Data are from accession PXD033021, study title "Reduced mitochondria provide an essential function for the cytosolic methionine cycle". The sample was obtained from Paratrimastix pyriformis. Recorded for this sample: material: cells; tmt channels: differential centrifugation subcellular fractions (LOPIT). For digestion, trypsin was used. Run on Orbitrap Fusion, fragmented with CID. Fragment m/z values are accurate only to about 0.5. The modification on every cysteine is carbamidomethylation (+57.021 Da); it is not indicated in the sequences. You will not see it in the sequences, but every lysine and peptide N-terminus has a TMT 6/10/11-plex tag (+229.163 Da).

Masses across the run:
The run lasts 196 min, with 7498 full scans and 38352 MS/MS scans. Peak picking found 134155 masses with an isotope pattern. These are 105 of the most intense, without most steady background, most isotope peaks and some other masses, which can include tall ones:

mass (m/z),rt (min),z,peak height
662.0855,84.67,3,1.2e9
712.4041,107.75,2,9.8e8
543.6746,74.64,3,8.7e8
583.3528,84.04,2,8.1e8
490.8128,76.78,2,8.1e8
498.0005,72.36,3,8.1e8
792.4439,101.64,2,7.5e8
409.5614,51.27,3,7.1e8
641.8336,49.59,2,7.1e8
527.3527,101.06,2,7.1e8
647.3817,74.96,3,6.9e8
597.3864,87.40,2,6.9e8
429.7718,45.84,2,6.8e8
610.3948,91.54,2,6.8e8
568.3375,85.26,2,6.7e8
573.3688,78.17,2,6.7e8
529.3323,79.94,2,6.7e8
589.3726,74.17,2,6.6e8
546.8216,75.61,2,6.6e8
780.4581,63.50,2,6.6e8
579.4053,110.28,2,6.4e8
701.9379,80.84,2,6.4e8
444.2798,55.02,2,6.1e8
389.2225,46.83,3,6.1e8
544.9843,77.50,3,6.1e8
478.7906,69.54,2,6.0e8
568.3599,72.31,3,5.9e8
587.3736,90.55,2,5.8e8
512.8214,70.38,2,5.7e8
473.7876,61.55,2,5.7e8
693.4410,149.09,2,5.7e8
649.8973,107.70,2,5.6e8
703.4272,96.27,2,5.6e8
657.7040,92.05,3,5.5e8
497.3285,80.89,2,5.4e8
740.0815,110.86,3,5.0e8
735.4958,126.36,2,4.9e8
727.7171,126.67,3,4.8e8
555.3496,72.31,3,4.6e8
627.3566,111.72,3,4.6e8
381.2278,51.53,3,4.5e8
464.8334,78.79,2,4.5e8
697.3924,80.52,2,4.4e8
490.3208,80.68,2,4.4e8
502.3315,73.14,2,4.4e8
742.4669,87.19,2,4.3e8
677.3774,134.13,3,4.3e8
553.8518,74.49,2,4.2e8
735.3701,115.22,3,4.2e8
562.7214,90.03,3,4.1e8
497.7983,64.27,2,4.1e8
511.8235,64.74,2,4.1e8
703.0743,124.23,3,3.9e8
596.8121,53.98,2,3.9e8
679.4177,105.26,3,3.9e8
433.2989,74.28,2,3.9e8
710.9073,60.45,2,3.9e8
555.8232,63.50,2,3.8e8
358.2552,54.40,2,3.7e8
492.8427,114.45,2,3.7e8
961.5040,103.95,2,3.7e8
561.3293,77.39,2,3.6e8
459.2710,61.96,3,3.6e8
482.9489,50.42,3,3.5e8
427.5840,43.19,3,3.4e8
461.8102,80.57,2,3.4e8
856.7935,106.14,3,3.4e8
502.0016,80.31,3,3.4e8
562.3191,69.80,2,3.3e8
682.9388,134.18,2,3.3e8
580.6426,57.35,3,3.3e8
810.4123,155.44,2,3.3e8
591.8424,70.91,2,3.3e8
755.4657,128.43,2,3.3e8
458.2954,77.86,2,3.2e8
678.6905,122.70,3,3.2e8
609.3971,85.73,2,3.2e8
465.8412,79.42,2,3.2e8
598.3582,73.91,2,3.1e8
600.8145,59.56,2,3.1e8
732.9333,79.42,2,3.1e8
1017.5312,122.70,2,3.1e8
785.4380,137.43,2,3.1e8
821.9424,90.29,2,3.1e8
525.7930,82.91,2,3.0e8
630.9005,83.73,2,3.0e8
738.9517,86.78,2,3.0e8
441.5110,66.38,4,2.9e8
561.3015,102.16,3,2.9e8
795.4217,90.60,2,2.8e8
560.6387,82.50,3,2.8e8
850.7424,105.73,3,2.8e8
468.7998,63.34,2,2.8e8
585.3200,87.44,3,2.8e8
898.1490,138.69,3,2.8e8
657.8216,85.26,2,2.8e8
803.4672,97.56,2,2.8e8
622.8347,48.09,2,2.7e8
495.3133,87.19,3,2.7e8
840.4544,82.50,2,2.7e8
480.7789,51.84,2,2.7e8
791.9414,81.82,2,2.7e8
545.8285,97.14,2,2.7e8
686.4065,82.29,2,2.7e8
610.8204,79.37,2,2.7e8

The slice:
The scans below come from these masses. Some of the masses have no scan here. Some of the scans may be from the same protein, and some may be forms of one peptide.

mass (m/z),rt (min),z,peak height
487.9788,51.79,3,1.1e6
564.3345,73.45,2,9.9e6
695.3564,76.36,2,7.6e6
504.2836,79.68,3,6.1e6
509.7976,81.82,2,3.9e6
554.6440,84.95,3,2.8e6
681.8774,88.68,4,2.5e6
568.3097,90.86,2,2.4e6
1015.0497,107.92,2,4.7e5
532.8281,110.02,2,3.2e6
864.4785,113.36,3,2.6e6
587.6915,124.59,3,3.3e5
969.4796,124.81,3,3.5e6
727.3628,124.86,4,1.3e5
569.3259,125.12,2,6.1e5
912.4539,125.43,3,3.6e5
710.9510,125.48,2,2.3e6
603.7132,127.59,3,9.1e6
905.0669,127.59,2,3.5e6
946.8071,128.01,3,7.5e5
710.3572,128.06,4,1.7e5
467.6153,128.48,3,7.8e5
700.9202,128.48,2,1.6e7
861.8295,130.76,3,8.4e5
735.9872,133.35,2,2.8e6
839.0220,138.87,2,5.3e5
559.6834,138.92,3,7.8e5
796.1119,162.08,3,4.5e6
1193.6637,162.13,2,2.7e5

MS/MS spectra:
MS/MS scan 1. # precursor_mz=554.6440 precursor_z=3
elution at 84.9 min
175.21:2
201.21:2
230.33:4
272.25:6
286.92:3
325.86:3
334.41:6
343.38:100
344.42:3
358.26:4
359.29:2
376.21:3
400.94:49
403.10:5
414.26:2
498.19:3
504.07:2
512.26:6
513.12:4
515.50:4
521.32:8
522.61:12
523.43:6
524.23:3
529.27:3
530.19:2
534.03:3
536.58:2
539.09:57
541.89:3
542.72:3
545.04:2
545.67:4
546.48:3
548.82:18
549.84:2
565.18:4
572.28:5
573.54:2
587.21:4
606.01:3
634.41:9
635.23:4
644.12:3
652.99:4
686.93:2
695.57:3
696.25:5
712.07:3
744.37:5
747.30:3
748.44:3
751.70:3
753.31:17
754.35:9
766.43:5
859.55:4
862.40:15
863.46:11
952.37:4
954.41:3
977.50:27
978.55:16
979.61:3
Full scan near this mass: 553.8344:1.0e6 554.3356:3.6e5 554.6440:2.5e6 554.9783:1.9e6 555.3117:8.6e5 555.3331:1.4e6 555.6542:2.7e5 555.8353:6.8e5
Peak assignments: y1 +R = 175.21 | y2 +P = 272.25 | y5 +GSR = 572.28 | y6²⁺ +L = 343.38 | y7²⁺ +D = 400.94 | y11²⁺ = 652.99 | b1 +Q = 358.26 | b2 +Y = 521.32 | b3 +L = 634.41 | b5 +LD = 862.40 | b6 +D = 977.50 | b11²⁺ = 744.37 | precursor-H2O³⁺ = 548.82 | b3 M+1 = 635.23 | b6 M+1 = 978.55
Rank 1: QYLLDDLGSRPR
Assignment confidence: 99%
Protein: Uncharacterized protein (PAPYR_10424, A0ABQ8U8L7)

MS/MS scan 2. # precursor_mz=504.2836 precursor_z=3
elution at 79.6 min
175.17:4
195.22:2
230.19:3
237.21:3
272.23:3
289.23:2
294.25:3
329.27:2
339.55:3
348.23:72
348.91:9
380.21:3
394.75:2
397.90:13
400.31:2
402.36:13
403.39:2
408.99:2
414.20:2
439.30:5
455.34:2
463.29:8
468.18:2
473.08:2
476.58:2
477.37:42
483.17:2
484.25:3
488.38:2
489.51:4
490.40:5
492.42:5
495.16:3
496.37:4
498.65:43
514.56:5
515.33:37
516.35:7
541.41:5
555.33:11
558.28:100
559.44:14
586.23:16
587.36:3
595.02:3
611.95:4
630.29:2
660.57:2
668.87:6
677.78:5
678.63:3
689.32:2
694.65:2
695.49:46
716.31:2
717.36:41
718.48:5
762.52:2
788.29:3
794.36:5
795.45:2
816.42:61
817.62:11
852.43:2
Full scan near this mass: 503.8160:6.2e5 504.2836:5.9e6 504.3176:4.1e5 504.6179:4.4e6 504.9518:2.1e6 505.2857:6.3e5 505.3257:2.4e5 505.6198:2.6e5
Peak assignments: y1 +R = 175.17 | y2 +N = 289.23 | y3 +I = 402.36 | y5 +GV = 558.28 | y6 +H = 695.49 | y6²⁺ = 348.23 | y7 +V = 794.36 | y7²⁺ = 397.90 | y8²⁺ +M = 463.29 | b1 +V = 329.27 | b2 +A = 400.31 | b3 +D = 515.33 | b4 +A = 586.23 | b5 +M = 717.36 | b6 +V = 816.42 | b7²⁺ +H = 477.37 | b9²⁺ +GV = 555.33 | b10²⁺ +I = 611.95 | b11²⁺ +N = 668.87 | y3 M+1 = 403.39 | b3 M+1 = 516.35 | y5 M+1 = 559.44 | b4 M+1 = 587.36 | b5 M+1 = 718.48 | y7 M+1 = 795.45
Rank 1: VADAMVHGVINR
Assignment confidence: 99%
Protein: Poly polymerase and DNA-ligase zn-finger region family protein (PAPYR_144, A0ABQ8UUZ7)

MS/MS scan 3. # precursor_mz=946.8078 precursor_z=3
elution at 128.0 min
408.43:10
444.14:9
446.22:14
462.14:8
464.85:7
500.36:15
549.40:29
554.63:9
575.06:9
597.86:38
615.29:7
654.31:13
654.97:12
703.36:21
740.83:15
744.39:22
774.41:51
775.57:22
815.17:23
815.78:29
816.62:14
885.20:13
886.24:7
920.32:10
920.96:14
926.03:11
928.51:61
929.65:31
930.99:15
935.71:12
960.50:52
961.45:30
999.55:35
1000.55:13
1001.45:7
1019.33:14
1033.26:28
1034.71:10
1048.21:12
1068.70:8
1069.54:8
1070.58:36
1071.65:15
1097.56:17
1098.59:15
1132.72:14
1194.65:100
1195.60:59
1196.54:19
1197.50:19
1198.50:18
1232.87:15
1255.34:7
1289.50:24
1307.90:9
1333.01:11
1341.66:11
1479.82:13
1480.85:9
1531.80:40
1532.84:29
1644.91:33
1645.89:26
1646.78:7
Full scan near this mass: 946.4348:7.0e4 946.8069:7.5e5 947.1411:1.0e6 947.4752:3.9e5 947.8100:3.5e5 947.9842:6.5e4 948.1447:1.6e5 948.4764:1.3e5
Peak assignments: y4 = 446.22 | y6 +QE = 703.36 | y7 +A = 774.41 | y8 +W = 960.50 | y9 +H = 1097.56 | y9²⁺ = 549.40 | y10 +P = 1194.65 | y10²⁺ = 597.86 | y11²⁺ +L = 654.31 | y13 +GD = 1479.82 | y13²⁺ = 740.83 | y15²⁺ +CE = 885.20 | y16²⁺ +A = 920.32 | y19²⁺ +AIA = 1048.21 | b5 = 615.29 | b6 +E = 744.39 | b8 +AI = 928.51 | b8²⁺ = 464.85 | b9 +A = 999.55 | b10 +A = 1070.58 | b14 = 1531.80 | b15 +L = 1644.91 | b18²⁺ +PHW = 1033.26 | b19²⁺ +A = 1068.70 | b20²⁺ +Q = 1132.72 | b22²⁺ +EA = 1232.87 | b24²⁺ +LS = 1333.01 | b12-H2O = 1341.66 | b17-H2O²⁺ = 930.99 | y7 M+1 = 775.57 | b8 M+1 = 929.65 | y8 M+1 = 961.45 | b9 M+1 = 1000.55 | b10 M+1 = 1071.65 | y10 M+1 = 1195.60 | y13 M+1 = 1480.85 | b14 M+1 = 1532.84 | b15 M+1 = 1645.89
Rank 1: TLGGGEAIAACEGDLPHWAQEALSR
Assignment confidence: 99%
Protein: Alpha-1,6-mannosyl-glycoprotein 2-beta-N-acetylglucosaminyltransferase (PAPYR_3117, A0ABQ8US04)

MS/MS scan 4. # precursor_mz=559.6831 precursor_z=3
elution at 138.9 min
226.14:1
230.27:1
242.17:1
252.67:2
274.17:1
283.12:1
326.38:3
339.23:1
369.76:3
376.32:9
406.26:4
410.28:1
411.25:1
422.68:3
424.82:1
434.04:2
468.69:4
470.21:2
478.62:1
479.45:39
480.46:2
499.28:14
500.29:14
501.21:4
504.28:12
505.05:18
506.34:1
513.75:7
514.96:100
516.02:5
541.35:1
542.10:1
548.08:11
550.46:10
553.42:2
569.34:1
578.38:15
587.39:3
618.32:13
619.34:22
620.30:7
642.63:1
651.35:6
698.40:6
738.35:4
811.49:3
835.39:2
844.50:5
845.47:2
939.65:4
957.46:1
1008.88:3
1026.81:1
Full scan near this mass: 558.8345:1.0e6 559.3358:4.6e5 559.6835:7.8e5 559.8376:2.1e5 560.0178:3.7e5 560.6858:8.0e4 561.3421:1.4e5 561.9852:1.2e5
Peak assignments: y1 +K = 376.32 | y2 +Q = 504.28 | y3²⁺ +F = 326.38 | y4 +S = 738.35 | y4²⁺ = 369.76 | b4 = 698.40 | b5 +L = 811.49 | b5²⁺ = 406.26 | b6 +Q = 939.65 | b6²⁺ = 470.21 | b7²⁺ +S = 513.75 | b8²⁺ +F = 587.39 | b7-H2O²⁺ = 505.05 | b8-H2O²⁺ = 578.38
Rank 1: ILLELQSFQK
Assignment confidence: 90%
Protein: Alpha-1,6-mannosyl-glycoprotein 2-beta-N-acetylglucosaminyltransferase (PAPYR_3117, A0ABQ8US04)

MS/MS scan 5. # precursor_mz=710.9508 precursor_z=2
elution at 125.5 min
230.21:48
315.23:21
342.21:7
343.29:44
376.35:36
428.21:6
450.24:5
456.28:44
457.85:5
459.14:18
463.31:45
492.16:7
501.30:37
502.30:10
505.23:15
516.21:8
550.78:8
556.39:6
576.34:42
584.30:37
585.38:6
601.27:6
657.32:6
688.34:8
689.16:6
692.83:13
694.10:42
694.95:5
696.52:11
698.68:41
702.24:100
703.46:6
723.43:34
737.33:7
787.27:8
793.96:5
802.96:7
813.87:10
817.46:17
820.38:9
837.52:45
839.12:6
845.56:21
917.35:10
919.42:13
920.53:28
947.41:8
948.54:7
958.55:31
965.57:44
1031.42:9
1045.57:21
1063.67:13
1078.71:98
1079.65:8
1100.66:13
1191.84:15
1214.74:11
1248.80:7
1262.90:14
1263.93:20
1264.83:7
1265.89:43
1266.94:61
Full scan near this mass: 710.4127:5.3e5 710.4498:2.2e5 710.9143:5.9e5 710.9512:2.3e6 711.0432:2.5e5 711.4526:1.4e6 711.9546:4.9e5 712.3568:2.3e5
Peak assignments: y1 +K = 376.35 | y2 +S = 463.31 | y3 +L = 576.34 | y4 +F = 723.43 | y5 +N = 837.52 | y6 +Q = 965.57 | y7 +L = 1078.71 | b1 +I = 343.29 | b2 +L = 456.28 | b3 +Q = 584.30 | b4 +N = 698.68 | b5 +F = 845.56 | b6 +L = 958.55 | b7 +S = 1045.57 | y5-NH3 = 820.38 | y6-H2O = 947.41 | a1 = 315.23 | a2 = 428.21 | a3 = 556.39 | a5 = 817.46 | precursor-H2O²⁺ = 702.24 | b3 M+1 = 585.38 | y7 M+1 = 1079.65
Rank 1: ILQNFLSK
Assignment confidence: 99%
Protein: Protein SDA1 (PAPYR_3715, A0ABQ8UTD5)

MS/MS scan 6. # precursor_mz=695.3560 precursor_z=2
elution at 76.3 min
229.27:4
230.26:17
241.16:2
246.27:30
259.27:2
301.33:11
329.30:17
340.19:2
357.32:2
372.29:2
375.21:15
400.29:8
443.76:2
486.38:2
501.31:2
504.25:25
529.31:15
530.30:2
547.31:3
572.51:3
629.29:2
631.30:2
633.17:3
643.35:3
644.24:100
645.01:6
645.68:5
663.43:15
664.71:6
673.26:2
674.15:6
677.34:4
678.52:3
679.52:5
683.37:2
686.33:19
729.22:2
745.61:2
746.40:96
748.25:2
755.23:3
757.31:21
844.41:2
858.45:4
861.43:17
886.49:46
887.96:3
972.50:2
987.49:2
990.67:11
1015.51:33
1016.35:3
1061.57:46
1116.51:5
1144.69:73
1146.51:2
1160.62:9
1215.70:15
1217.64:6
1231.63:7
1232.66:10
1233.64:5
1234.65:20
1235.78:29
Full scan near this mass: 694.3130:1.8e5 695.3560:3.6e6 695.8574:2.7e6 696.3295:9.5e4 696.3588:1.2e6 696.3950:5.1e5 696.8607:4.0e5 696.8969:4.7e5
Peak assignments: y2 +AR = 246.27 | y3 +E = 375.21 | y4 +E = 504.25 | y5 +E = 633.17 | y6 +L = 746.40 | y7 +D = 861.43 | y9 +AE = 1061.57 | b1 +V = 329.30 | b2 +A = 400.29 | b3 +E = 529.31 | b4 +D = 644.24 | b5 +L = 757.31 | b6 +E = 886.49 | b7 +E = 1015.51 | b8 +E = 1144.69 | b9 +A = 1215.70 | y7-NH3 = 844.41 | y8-H2O = 972.50 | a1 = 301.33 | a2 = 372.29 | a3 = 501.31 | precursor-H2O²⁺ = 686.33 | b3 M+1 = 530.30 | b7 M+1 = 1016.35
Rank 1: VAEDLEEEAR
Assignment confidence: 99%
Protein: Protein SDA1 (PAPYR_3715, A0ABQ8UTD5)

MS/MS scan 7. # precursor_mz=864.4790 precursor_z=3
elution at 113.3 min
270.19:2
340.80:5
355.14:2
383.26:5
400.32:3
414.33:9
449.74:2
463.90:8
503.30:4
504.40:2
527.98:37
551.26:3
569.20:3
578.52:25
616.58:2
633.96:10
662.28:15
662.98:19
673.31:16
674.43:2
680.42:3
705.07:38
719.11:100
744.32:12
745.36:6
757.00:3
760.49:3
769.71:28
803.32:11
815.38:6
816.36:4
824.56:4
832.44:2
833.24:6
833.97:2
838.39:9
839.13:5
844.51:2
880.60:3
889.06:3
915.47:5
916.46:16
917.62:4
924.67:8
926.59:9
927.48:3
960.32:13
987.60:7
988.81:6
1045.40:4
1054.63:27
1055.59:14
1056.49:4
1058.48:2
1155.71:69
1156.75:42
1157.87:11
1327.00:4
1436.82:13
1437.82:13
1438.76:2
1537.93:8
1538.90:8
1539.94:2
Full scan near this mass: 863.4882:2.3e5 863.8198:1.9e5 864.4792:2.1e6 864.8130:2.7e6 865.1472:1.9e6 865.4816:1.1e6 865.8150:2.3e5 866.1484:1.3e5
Peak assignments: y4 = 503.30 | y6 +GI = 673.31 | y8 +AA = 815.38 | y9 +T = 916.46 | y10 +A = 987.60 | y12 +PA = 1155.71 | y12²⁺ = 578.52 | y16 = 1537.93 | y16²⁺ = 769.71 | b2 +IA = 414.33 | b3 +H = 551.26 | b4 +E = 680.42 | b4²⁺ = 340.80 | b6 +FV = 926.59 | b6²⁺ = 463.90 | b7 +Q = 1054.63 | b7²⁺ = 527.98 | b9²⁺ +PD = 633.96 | b11 +GL = 1436.82 | b11²⁺ = 719.11 | b13²⁺ +PA = 803.32 | b14²⁺ +A = 838.39 | b15²⁺ +T = 889.06 | b16²⁺ +A = 924.67 | b17²⁺ +A = 960.32 | b19²⁺ +GI = 1045.40 | y2-H2O = 270.19 | y16-H2O²⁺ = 760.49 | y17-H2O²⁺ = 824.56 | b10²⁺ or b4-H2O = 662.28 | y6 M+1 = 674.43 | y9 M+1 = 917.62 | b6 M+1 = 927.48 | b7 M+1 = 1055.59 | y12 M+1 = 1156.75 | b11 M+1 = 1437.82 | y16 M+1 = 1538.90
Rank 1: IAHEFVQPDGLPAATAAGINTIR
Assignment confidence: 99%
Protein: Protein SDA1 (PAPYR_3715, A0ABQ8UTD5)

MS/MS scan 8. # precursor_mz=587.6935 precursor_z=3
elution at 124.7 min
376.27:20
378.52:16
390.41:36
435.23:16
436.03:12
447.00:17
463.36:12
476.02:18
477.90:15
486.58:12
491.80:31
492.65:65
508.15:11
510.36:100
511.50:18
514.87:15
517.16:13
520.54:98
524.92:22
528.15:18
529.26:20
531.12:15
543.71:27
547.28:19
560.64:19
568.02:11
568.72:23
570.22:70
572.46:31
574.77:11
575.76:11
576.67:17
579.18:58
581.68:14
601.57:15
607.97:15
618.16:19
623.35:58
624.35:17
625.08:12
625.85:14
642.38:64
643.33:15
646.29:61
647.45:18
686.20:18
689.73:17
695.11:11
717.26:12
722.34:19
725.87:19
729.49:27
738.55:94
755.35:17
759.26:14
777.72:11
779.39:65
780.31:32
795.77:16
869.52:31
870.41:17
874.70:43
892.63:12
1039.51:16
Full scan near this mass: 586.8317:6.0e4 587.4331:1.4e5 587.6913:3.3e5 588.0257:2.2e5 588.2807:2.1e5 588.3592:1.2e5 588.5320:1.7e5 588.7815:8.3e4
Peak assignments: y4 = 510.36 | y5 +L = 623.35 | y6 +V = 722.34 | y7 +G = 779.39 | y7²⁺ = 390.41 | y8²⁺ +L = 447.00 | b3 +VAE = 529.26 | b4 +I = 642.38 | b6 +LN = 869.52 | b7²⁺ +L = 491.80 | b8 +G = 1039.51 | b8²⁺ = 520.54 | b9²⁺ +V = 570.22 | precursor-H2O³⁺ = 581.68 | y4 M+1 = 511.50 | b4 M+1 = 643.33 | y7 M+1 = 780.31 | b6 M+1 = 870.41
Rank 1: VAEILNLGVLPTHR
Assignment confidence: 99%
Protein: N-acetyltransferase domain-containing protein (PAPYR_318, A0ABQ8V1W5)

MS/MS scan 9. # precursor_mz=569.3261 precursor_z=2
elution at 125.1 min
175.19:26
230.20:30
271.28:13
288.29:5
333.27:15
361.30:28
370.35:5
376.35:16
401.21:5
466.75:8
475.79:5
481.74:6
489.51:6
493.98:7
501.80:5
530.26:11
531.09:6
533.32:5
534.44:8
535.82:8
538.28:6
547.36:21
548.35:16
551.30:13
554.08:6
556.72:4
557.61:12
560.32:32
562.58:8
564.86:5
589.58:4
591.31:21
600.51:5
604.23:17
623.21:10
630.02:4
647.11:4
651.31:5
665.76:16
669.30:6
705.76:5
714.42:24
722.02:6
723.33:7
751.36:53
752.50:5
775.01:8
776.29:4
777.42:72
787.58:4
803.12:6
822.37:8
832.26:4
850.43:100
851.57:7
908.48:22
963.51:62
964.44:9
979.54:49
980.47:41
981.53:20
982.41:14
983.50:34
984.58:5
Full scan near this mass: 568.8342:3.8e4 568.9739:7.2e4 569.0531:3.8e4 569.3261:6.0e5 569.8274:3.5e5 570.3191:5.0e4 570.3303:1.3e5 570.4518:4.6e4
Peak assignments: y1 +R = 175.19 | y2 +L = 288.29 | y4 +FV = 534.44 | y5 +G = 591.31 | y6 +W = 777.42 | b1 +M = 361.30 | b2 +W = 547.36 | b3 +G = 604.23 | b4 +F = 751.36 | b5 +V = 850.43 | b6 +L = 963.51 | b2-NH3 = 530.26 | a1 = 333.27 | a4 = 723.33 | precursor-H2O²⁺ = 560.32 | b4 M+1 = 752.50 | b5 M+1 = 851.57 | b6 M+1 = 964.44
Rank 1: MWGFVLR
Assignment confidence: 99%
Protein: Alpha-1,6-mannosyl-glycoprotein 2-beta-N-acetylglucosaminyltransferase (PAPYR_3117, A0ABQ8US04)

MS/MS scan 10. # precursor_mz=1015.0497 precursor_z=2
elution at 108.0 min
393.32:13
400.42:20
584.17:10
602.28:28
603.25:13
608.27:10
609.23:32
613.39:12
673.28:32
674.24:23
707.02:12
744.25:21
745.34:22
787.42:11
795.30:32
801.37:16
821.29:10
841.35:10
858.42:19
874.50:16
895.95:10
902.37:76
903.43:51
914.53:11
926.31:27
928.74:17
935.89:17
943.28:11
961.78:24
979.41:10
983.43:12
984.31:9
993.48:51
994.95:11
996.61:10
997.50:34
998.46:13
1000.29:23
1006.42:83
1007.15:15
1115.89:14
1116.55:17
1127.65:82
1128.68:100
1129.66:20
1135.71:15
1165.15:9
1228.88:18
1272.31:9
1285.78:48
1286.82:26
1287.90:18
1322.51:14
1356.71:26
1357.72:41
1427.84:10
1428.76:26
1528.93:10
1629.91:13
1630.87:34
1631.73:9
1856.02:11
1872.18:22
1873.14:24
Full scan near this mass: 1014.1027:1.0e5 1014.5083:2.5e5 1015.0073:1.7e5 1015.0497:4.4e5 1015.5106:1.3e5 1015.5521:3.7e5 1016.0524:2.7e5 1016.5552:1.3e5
Peak assignments: y5 = 613.39 | y7 +SS = 787.42 | y10 +PGW = 1127.65 | y12 +GT = 1285.78 | y13 +A = 1356.71 | y14 +A = 1427.84 | y15 +T = 1528.93 | y16 +T = 1629.91 | b2 +GI = 400.42 | b4 +TT = 602.28 | b5 +A = 673.28 | b6 +A = 744.25 | b7 +G = 801.37 | b8 +T = 902.37 | b4-H2O = 584.17 | a8 = 874.50 | b4 M+1 = 603.25 | b8 M+1 = 903.43 | y12 M+1 = 1286.82
Rank 1: GITTAAGTPGWSSPEVLR
Assignment confidence: 99%
Protein: Serine/threonine-protein kinase EDR1 (PAPYR_1364, A0ABQ8UST4)

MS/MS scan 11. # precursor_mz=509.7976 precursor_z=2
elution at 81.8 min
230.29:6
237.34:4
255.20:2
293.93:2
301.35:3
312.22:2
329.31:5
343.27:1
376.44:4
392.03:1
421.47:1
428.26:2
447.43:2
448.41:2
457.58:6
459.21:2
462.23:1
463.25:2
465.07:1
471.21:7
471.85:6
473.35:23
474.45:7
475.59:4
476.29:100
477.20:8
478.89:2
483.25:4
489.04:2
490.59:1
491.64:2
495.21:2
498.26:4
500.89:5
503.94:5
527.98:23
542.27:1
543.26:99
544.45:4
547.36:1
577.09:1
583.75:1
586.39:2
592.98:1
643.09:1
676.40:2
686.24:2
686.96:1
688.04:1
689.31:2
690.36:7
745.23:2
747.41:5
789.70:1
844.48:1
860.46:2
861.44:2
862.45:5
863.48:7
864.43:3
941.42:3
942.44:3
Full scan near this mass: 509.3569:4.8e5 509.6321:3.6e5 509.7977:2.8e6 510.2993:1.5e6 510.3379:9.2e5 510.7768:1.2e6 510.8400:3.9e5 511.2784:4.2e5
Peak assignments: y4 = 476.29 | b2 +VV = 428.26 | b3 +D = 543.26 | b5 +FG = 747.41 | y2-NH3 = 255.20 | a1 = 301.35 | precursor-H2O²⁺ = 500.89 | y4 M+1 = 477.20 | b3 M+1 = 544.45
Rank 1: VVDFGPR
Assignment confidence: 90%
Protein: Uncharacterized protein (PAPYR_10424, A0ABQ8U8L7)

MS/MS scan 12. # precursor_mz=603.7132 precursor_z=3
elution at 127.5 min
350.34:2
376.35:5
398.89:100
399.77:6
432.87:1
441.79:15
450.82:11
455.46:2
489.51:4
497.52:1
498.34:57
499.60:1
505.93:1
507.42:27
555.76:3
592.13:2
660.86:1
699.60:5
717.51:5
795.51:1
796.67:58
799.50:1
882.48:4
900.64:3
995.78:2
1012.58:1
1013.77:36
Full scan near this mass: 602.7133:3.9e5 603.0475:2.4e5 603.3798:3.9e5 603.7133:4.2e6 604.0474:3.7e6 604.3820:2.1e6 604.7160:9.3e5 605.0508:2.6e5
Peak assignments: y1 +K = 376.35 | y2 +L = 489.51 | y4 +PL = 699.60 | y4²⁺ = 350.34 | y5 +P = 796.67 | y5²⁺ = 398.89 | y6²⁺ +L = 455.46 | b6 = 799.50 | b7 +T = 900.64 | b7²⁺ = 450.82 | b8 +L = 1013.77 | b8²⁺ = 507.42 | b12²⁺ = 717.51 | b7-H2O²⁺ = 441.79 | b8-H2O²⁺ = 498.34
Rank 1: LAADAQTLPPLLK
Assignment confidence: 99%
Protein: Ribosome assembly protein Noc2 (PAPYR_4195, A0ABQ8UNC4)

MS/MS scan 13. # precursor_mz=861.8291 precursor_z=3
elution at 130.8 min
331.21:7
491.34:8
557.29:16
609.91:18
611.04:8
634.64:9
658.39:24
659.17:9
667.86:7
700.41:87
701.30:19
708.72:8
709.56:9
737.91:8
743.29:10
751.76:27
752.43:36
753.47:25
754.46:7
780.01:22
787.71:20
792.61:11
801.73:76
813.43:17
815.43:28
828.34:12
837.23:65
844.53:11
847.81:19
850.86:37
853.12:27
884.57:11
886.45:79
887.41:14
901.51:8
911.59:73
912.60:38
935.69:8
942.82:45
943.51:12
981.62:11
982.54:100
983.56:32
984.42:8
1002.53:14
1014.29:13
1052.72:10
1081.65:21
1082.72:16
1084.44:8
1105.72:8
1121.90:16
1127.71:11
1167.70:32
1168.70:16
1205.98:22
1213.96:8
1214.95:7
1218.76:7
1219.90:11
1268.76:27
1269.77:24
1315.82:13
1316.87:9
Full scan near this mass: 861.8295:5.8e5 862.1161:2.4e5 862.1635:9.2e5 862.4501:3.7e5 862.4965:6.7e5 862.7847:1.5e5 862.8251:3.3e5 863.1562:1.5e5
Peak assignments: y8 = 911.59 | y9 +A = 982.54 | y10 +V = 1081.65 | y11 +H = 1218.76 | y11²⁺ = 609.91 | y12 +P = 1315.82 | y12²⁺ = 658.39 | y13²⁺ +T = 708.72 | y19²⁺ = 1014.29 | b3 +LLT = 557.29 | b7 = 981.62 | b7²⁺ = 491.34 | b8 +A = 1052.72 | b9 +D = 1167.70 | b10 +T = 1268.76 | b14²⁺ = 837.23 | b19²⁺ = 1084.44 | b13-H2O²⁺ = 792.61 | b13²⁺ or y15²⁺ = 801.73 | y8 M+1 = 912.60 | y9 M+1 = 983.56 | y10 M+1 = 1082.72 | b9 M+1 = 1168.70 | b10 M+1 = 1269.77 | y12 M+1 = 1316.87
Rank 1: LLTPVVEADTPHVAPVINAIER
Assignment confidence: 99%
Protein: Serine/threonine-protein kinase EDR1 (PAPYR_1364, A0ABQ8UST4)

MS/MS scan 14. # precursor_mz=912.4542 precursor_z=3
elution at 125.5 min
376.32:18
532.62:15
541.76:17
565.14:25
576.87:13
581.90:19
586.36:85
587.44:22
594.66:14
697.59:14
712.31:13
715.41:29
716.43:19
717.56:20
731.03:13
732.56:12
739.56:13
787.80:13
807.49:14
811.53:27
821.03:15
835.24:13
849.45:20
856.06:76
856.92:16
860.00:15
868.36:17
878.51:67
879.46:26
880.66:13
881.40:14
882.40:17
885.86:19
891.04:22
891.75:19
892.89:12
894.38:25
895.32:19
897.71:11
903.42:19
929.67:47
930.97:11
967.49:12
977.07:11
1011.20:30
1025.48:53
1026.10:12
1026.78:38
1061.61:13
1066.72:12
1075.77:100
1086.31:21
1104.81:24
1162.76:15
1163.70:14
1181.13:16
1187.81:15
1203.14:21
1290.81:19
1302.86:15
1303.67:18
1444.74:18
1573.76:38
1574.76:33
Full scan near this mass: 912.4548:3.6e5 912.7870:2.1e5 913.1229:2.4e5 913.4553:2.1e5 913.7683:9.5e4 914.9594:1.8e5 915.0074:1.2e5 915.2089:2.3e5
Peak assignments: y1 +K = 376.32 | y3 +PL = 586.36 | y4 +E = 715.41 | y5 +Y = 878.51 | y6 +F = 1025.48 | y7 +H = 1162.76 | y7²⁺ = 581.90 | y10²⁺ +AAE = 717.56 | y16²⁺ = 1086.31 | b3 +GYD = 565.14 | b4 +F = 712.31 | b11 = 1444.74 | b12 +E = 1573.76 | b12²⁺ = 787.80 | b13²⁺ +H = 856.06 | b14²⁺ +F = 929.67 | b15²⁺ +Y = 1011.20 | b16²⁺ +E = 1075.77 | b6-H2O = 894.38 | b16-H2O²⁺ = 1066.72 | y3 M+1 = 587.44 | y5 M+1 = 879.46 | b12 M+1 = 1574.76
Rank 1: GYDFVTCTEAAEHFYEPLK
Assignment confidence: 99%
Protein: Class I SAM-dependent methyltransferase (PAPYR_7335, A0ABQ8UKG4)

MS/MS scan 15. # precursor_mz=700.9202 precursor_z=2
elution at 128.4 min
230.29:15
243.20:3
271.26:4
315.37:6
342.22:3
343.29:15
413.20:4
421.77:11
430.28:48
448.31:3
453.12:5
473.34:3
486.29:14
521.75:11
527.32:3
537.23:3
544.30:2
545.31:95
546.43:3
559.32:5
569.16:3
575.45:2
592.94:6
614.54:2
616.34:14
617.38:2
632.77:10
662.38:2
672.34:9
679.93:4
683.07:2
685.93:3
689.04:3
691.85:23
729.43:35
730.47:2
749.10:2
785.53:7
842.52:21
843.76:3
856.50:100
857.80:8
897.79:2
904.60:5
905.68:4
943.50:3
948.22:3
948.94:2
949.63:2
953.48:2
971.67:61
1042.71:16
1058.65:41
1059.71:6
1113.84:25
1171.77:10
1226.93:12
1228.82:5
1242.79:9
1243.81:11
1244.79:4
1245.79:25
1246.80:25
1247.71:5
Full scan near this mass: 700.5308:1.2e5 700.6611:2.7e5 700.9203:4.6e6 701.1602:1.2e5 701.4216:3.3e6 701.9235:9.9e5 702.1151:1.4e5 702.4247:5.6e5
Peak assignments: y5 = 559.32 | y6 +L = 672.34 | y7 +L = 785.53 | y8 +A = 856.50 | y9 +D = 971.67 | y9²⁺ = 486.29 | y10 +S = 1058.65 | b1 +L = 343.29 | b3 +SD = 545.31 | b4 +A = 616.34 | b5 +L = 729.43 | b6 +L = 842.52 | b8 +EA = 1042.71 | y3-NH3 = 342.22 | b3-H2O = 527.32 | a1 = 315.37 | y4 or b2 = 430.28 | precursor-H2O²⁺ = 691.85 | b3 M+1 = 546.43 | b4 M+1 = 617.38 | b5 M+1 = 730.47 | y10 M+1 = 1059.71
Rank 1: LSDALLEAAIR
Assignment confidence: 99%
Protein: Ribosome assembly protein Noc2 (PAPYR_4195, A0ABQ8UNC4)

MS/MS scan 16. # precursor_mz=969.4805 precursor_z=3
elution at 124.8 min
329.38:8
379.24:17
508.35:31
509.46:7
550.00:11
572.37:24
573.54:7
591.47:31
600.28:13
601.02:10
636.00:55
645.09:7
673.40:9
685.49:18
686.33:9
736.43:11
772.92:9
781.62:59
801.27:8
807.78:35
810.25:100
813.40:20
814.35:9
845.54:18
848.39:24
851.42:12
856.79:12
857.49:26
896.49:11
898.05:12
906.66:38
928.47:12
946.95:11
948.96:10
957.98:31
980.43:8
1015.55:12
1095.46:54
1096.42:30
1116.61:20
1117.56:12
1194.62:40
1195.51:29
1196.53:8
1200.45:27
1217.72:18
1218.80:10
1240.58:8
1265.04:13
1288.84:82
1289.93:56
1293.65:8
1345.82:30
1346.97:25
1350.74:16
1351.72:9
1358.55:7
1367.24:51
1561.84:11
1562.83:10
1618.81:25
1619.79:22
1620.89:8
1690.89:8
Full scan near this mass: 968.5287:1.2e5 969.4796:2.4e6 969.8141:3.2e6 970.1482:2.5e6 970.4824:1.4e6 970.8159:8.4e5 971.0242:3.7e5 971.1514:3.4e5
Peak assignments: y3 +GFR = 379.24 | y4 +E = 508.35 | y6 +DI = 736.43 | y7 +D = 851.42 | y8 +E = 980.43 | y9 +D = 1095.46 | y10 +V = 1194.62 | y11 +V = 1293.65 | y12 +G = 1350.74 | y14 +PN = 1561.84 | y14²⁺ = 781.62 | y15 +G = 1618.81 | y15²⁺ = 810.25 | y16²⁺ +A = 845.54 | b1 +V = 329.38 | b4 +SGV = 572.37 | b5 +L = 685.49 | b6 +Q = 813.40 | b7 +D = 928.47 | b8 +S = 1015.55 | b9 +T = 1116.61 | b11 +TA = 1288.84 | b11²⁺ = 645.09 | b12 +G = 1345.82 | b15²⁺ +PNG = 807.78 | b17²⁺ +VV = 906.66 | b22²⁺ = 1200.45 | b23²⁺ +E = 1265.04 | b10 or y23²⁺ = 1217.72 | y4 M+1 = 509.46 | b4 M+1 = 573.54 | b5 M+1 = 686.33 | b6 M+1 = 814.35 | y9 M+1 = 1096.42 | b9 M+1 = 1117.56 | y10 M+1 = 1195.51 | b12 M+1 = 1346.97 | y12 M+1 = 1351.72 | y14 M+1 = 1562.83 | y15 M+1 = 1619.79
Rank 1: VSGVLQDSTTAGPNGVVDEDDIEGFR
Assignment confidence: 99%
Protein: Protein SDA1 (PAPYR_3715, A0ABQ8UTD5)

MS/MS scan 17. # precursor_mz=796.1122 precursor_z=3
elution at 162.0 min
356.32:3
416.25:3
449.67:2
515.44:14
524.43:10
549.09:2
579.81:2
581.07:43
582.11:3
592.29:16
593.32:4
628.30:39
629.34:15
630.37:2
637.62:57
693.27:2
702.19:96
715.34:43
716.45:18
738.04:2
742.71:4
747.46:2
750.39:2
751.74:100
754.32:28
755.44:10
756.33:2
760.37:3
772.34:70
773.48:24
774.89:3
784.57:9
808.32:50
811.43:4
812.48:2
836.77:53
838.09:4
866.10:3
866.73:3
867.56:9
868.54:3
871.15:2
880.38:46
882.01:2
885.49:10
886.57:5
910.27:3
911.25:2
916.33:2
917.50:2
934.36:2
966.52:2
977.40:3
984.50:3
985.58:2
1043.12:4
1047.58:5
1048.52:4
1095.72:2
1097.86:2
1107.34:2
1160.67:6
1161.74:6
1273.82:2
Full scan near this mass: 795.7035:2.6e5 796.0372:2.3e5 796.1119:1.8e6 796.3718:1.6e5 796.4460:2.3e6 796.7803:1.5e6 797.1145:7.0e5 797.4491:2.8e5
Peak assignments: y3 +LQR = 416.25 | y5 +PD = 628.30 | y6 +S = 715.34 | y7 +G = 772.34 | y8 +L = 885.49 | y9 +V = 984.50 | b3 +QYA = 592.29 | b5 +PA = 760.37 | b8 +SSL = 1047.58 | b8²⁺ = 524.43 | b9 +L = 1160.67 | b10²⁺ +L = 637.62 | b11²⁺ +E = 702.19 | b12²⁺ +V = 751.74 | b13²⁺ +L = 808.32 | b14²⁺ +G = 836.77 | b15²⁺ +S = 880.38 | y7-H2O = 754.32 | y8-H2O = 867.56 | y9-H2O = 966.52 | b3 M+1 = 593.32 | y5 M+1 = 629.34 | y6 M+1 = 716.45 | y7-H2O M+1 = 755.44 | y7 M+1 = 773.48 | y8-H2O M+1 = 868.54 | y8 M+1 = 886.57 | y9 M+1 = 985.58 | b8 M+1 = 1048.52
Rank 1: QYAPASSLLLEVLGSPDLQR
Assignment confidence: 99%
Protein: Ribosome assembly protein Noc2 (PAPYR_4195, A0ABQ8UNC4)

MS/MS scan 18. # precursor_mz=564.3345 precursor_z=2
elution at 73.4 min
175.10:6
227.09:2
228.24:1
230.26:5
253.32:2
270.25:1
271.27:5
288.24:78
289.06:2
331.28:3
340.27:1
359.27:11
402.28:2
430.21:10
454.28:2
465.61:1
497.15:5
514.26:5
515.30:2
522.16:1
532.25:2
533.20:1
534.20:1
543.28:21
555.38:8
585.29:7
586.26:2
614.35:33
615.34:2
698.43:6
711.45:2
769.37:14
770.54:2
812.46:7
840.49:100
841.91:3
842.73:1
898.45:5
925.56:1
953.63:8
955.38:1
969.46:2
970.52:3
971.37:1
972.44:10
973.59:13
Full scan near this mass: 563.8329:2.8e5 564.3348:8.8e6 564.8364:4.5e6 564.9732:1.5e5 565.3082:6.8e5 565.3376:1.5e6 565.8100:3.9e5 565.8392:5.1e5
Peak assignments: y1 +R = 175.10 | y2 +L = 288.24 | y4 +PE = 514.26 | y5 +A = 585.29 | y6 +I = 698.43 | y7 +A = 769.37 | b1 +E = 359.27 | b2 +A = 430.21 | b3 +I = 543.28 | b4 +A = 614.35 | b5 +P = 711.45 | b6 +E = 840.49 | b7 +L = 953.63 | y2-NH3 = 271.27 | a1 = 331.28 | a6 = 812.46 | precursor-H2O²⁺ = 555.38 | y5 M+1 = 586.26 | b4 M+1 = 615.34 | y7 M+1 = 770.54
Rank 1: EAIAPELR
Assignment confidence: 95%
Protein: Protein SDA1 (PAPYR_3715, A0ABQ8UTD5)

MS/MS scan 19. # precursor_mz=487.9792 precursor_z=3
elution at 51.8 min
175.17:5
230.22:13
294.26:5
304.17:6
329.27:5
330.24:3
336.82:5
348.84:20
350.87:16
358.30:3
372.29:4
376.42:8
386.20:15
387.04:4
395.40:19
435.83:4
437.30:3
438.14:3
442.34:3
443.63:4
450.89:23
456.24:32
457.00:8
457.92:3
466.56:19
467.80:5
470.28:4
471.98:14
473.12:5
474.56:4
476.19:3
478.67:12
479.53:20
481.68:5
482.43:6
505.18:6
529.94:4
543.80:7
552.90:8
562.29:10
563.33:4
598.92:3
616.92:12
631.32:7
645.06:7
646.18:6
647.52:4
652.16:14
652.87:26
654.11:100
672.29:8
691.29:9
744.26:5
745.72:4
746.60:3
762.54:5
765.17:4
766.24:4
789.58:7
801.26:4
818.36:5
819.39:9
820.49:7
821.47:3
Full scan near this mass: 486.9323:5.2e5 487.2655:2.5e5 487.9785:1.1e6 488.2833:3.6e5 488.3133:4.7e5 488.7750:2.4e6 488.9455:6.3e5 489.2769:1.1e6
Peak assignments: y1 +K = 376.42 | y2 +E = 505.18 | y3 +G = 562.29 | y4 +E = 691.29 | b2²⁺ +KL = 350.87 | b3²⁺ +A = 386.20 | b4²⁺ +E = 450.89 | b5²⁺ +G = 479.53 | y3 M+1 = 563.33
Rank 1: KLAEGEK
Assignment confidence: 90%
Protein: Ribosome assembly protein Noc2 (PAPYR_4195, A0ABQ8UNC4)

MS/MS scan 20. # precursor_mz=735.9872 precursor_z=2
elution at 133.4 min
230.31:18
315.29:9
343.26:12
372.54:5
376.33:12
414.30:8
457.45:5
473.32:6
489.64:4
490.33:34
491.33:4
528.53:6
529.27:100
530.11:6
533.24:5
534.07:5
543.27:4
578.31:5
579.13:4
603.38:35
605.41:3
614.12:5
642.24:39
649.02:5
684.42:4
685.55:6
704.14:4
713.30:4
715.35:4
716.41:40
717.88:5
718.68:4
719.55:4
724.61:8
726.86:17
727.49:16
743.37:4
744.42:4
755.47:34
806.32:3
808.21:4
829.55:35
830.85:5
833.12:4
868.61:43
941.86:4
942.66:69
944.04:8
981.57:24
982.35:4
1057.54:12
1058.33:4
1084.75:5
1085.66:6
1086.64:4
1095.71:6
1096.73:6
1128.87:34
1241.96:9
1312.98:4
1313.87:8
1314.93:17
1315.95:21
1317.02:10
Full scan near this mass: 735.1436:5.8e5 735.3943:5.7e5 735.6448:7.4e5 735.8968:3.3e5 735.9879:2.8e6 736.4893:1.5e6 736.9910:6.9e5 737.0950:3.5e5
Peak assignments: no ion series assigned
Rank 1: no peptide assigned

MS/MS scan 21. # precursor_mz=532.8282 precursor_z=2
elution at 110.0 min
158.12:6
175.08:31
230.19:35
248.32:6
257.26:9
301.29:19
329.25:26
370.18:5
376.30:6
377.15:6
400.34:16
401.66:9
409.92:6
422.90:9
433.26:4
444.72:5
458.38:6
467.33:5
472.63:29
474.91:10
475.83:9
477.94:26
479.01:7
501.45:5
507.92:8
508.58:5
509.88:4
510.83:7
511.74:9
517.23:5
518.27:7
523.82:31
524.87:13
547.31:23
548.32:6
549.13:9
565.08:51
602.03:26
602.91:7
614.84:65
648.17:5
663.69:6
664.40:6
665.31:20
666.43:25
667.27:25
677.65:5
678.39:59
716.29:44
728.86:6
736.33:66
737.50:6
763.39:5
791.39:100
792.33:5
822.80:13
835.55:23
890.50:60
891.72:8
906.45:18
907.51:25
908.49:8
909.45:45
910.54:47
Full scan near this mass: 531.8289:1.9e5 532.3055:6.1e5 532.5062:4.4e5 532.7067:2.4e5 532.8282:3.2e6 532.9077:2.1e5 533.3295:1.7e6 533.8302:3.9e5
Peak assignments: y1 +R = 175.08 | y4 +MLV = 518.27 | y5 +F = 665.31 | y6 +A = 736.33 | b1 +V = 329.25 | b2 +A = 400.34 | b3 +F = 547.31 | b4 +M = 678.39 | b5 +L = 791.39 | b6 +V = 890.50 | y1-NH3 = 158.12 | y3-NH3 = 370.18 | a1 = 301.29 | precursor-H2O²⁺ = 523.82 | b3 M+1 = 548.32 | y6 M+1 = 737.50 | b5 M+1 = 792.33
Rank 1: VAFMLVR
Assignment confidence: 99%
Protein: Ribosome assembly protein Noc2 (PAPYR_4195, A0ABQ8UNC4)

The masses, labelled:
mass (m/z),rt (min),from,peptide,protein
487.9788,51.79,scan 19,KLAEGEK,Ribosome assembly protein Noc2 (A0ABQ8UNC4)
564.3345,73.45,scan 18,EAIAPELR,Protein SDA1 (A0ABQ8UTD5)
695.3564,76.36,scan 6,VAEDLEEEAR,Protein SDA1 (A0ABQ8UTD5)
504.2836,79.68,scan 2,VADAMVHGVINR,Poly polymerase and DNA-ligase zn-finger region family protein (A0ABQ8UUZ7)
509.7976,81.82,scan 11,VVDFGPR,Uncharacterized protein (A0ABQ8U8L7)
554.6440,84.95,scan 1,QYLLDDLGSRPR,Uncharacterized protein (A0ABQ8U8L7)
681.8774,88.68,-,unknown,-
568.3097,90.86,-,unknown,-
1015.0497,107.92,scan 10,GITTAAGTPGWSSPEVLR,Serine/threonine-protein kinase EDR1 (A0ABQ8UST4)
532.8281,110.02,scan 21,VAFMLVR,Ribosome assembly protein Noc2 (A0ABQ8UNC4)
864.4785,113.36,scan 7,IAHEFVQPDGLPAATAAGINTIR,Protein SDA1 (A0ABQ8UTD5)
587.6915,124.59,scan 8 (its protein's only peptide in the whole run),VAEILNLGVLPTHR,N-acetyltransferase domain-containing protein (A0ABQ8V1W5) (rests on one peptide)
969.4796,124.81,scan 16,VSGVLQDSTTAGPNGVVDEDDIEGFR,Protein SDA1 (A0ABQ8UTD5)
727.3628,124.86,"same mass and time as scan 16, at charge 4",VSGVLQDSTTAGPNGVVDEDDIEGFR,Protein SDA1 (A0ABQ8UTD5)
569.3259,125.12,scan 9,MWGFVLR,"Alpha-1,6-mannosyl-glycoprotein 2-beta-N-acetylglucosaminyltransferase (A0ABQ8US04)"
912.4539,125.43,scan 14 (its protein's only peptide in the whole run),GYDFVTCTEAAEHFYEPLK,Class I SAM-dependent methyltransferase (A0ABQ8UKG4) (rests on one peptide)
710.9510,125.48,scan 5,ILQNFLSK,Protein SDA1 (A0ABQ8UTD5)
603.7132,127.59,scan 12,LAADAQTLPPLLK,Ribosome assembly protein Noc2 (A0ABQ8UNC4)
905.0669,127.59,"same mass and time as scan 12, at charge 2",LAADAQTLPPLLK,Ribosome assembly protein Noc2 (A0ABQ8UNC4)
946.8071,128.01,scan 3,TLGGGEAIAACEGDLPHWAQEALSR,"Alpha-1,6-mannosyl-glycoprotein 2-beta-N-acetylglucosaminyltransferase (A0ABQ8US04)"
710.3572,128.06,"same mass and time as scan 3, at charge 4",TLGGGEAIAACEGDLPHWAQEALSR,"Alpha-1,6-mannosyl-glycoprotein 2-beta-N-acetylglucosaminyltransferase (A0ABQ8US04)"
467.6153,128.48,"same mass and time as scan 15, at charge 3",LSDALLEAAIR,Ribosome assembly protein Noc2 (A0ABQ8UNC4)
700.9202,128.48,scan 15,LSDALLEAAIR,Ribosome assembly protein Noc2 (A0ABQ8UNC4)
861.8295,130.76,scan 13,LLTPVVEADTPHVAPVINAIER,Serine/threonine-protein kinase EDR1 (A0ABQ8UST4)
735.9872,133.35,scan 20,unknown,-
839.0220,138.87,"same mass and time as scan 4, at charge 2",ILLELQSFQK,"Alpha-1,6-mannosyl-glycoprotein 2-beta-N-acetylglucosaminyltransferase (A0ABQ8US04)"
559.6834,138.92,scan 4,ILLELQSFQK,"Alpha-1,6-mannosyl-glycoprotein 2-beta-N-acetylglucosaminyltransferase (A0ABQ8US04)"
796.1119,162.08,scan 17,QYAPASSLLLEVLGSPDLQR,Ribosome assembly protein Noc2 (A0ABQ8UNC4)
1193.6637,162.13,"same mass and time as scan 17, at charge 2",QYAPASSLLLEVLGSPDLQR,Ribosome assembly protein Noc2 (A0ABQ8UNC4)

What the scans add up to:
- Scans 1 and 11: 2 peptides of Uncharacterized protein (PAPYR_10424, A0ABQ8U8L7). These scans cover residues 203-221 of its 331 residues.
- Scans 3, 4 and 9: 3 peptides of Alpha-1,6-mannosyl-glycoprotein 2-beta-N-acetylglucosaminyltransferase (PAPYR_3117, A0ABQ8US04). These scans cover residues 105-114 and 289-320 of its 420 residues.
- Scans 5, 6, 7, 16 and 18: 5 peptides of Protein SDA1 (PAPYR_3715, A0ABQ8UTD5). These scans cover residues 82-89, 152-159, 384-406, 520-529 and 683-708 of its 813 residues.
- Scans 10 and 13: 2 peptides of Serine/threonine-protein kinase EDR1 (PAPYR_1364, A0ABQ8UST4). These scans cover residues 1916-1933 and 2012-2033 of its 3339 residues.
- Scans 12, 15, 17, 19 and 21: 5 peptides of Ribosome assembly protein Noc2 (PAPYR_4195, A0ABQ8UNC4). These scans cover residues 271-281, 318-324, 465-484, 602-614 and 705-711 of its 1037 residues.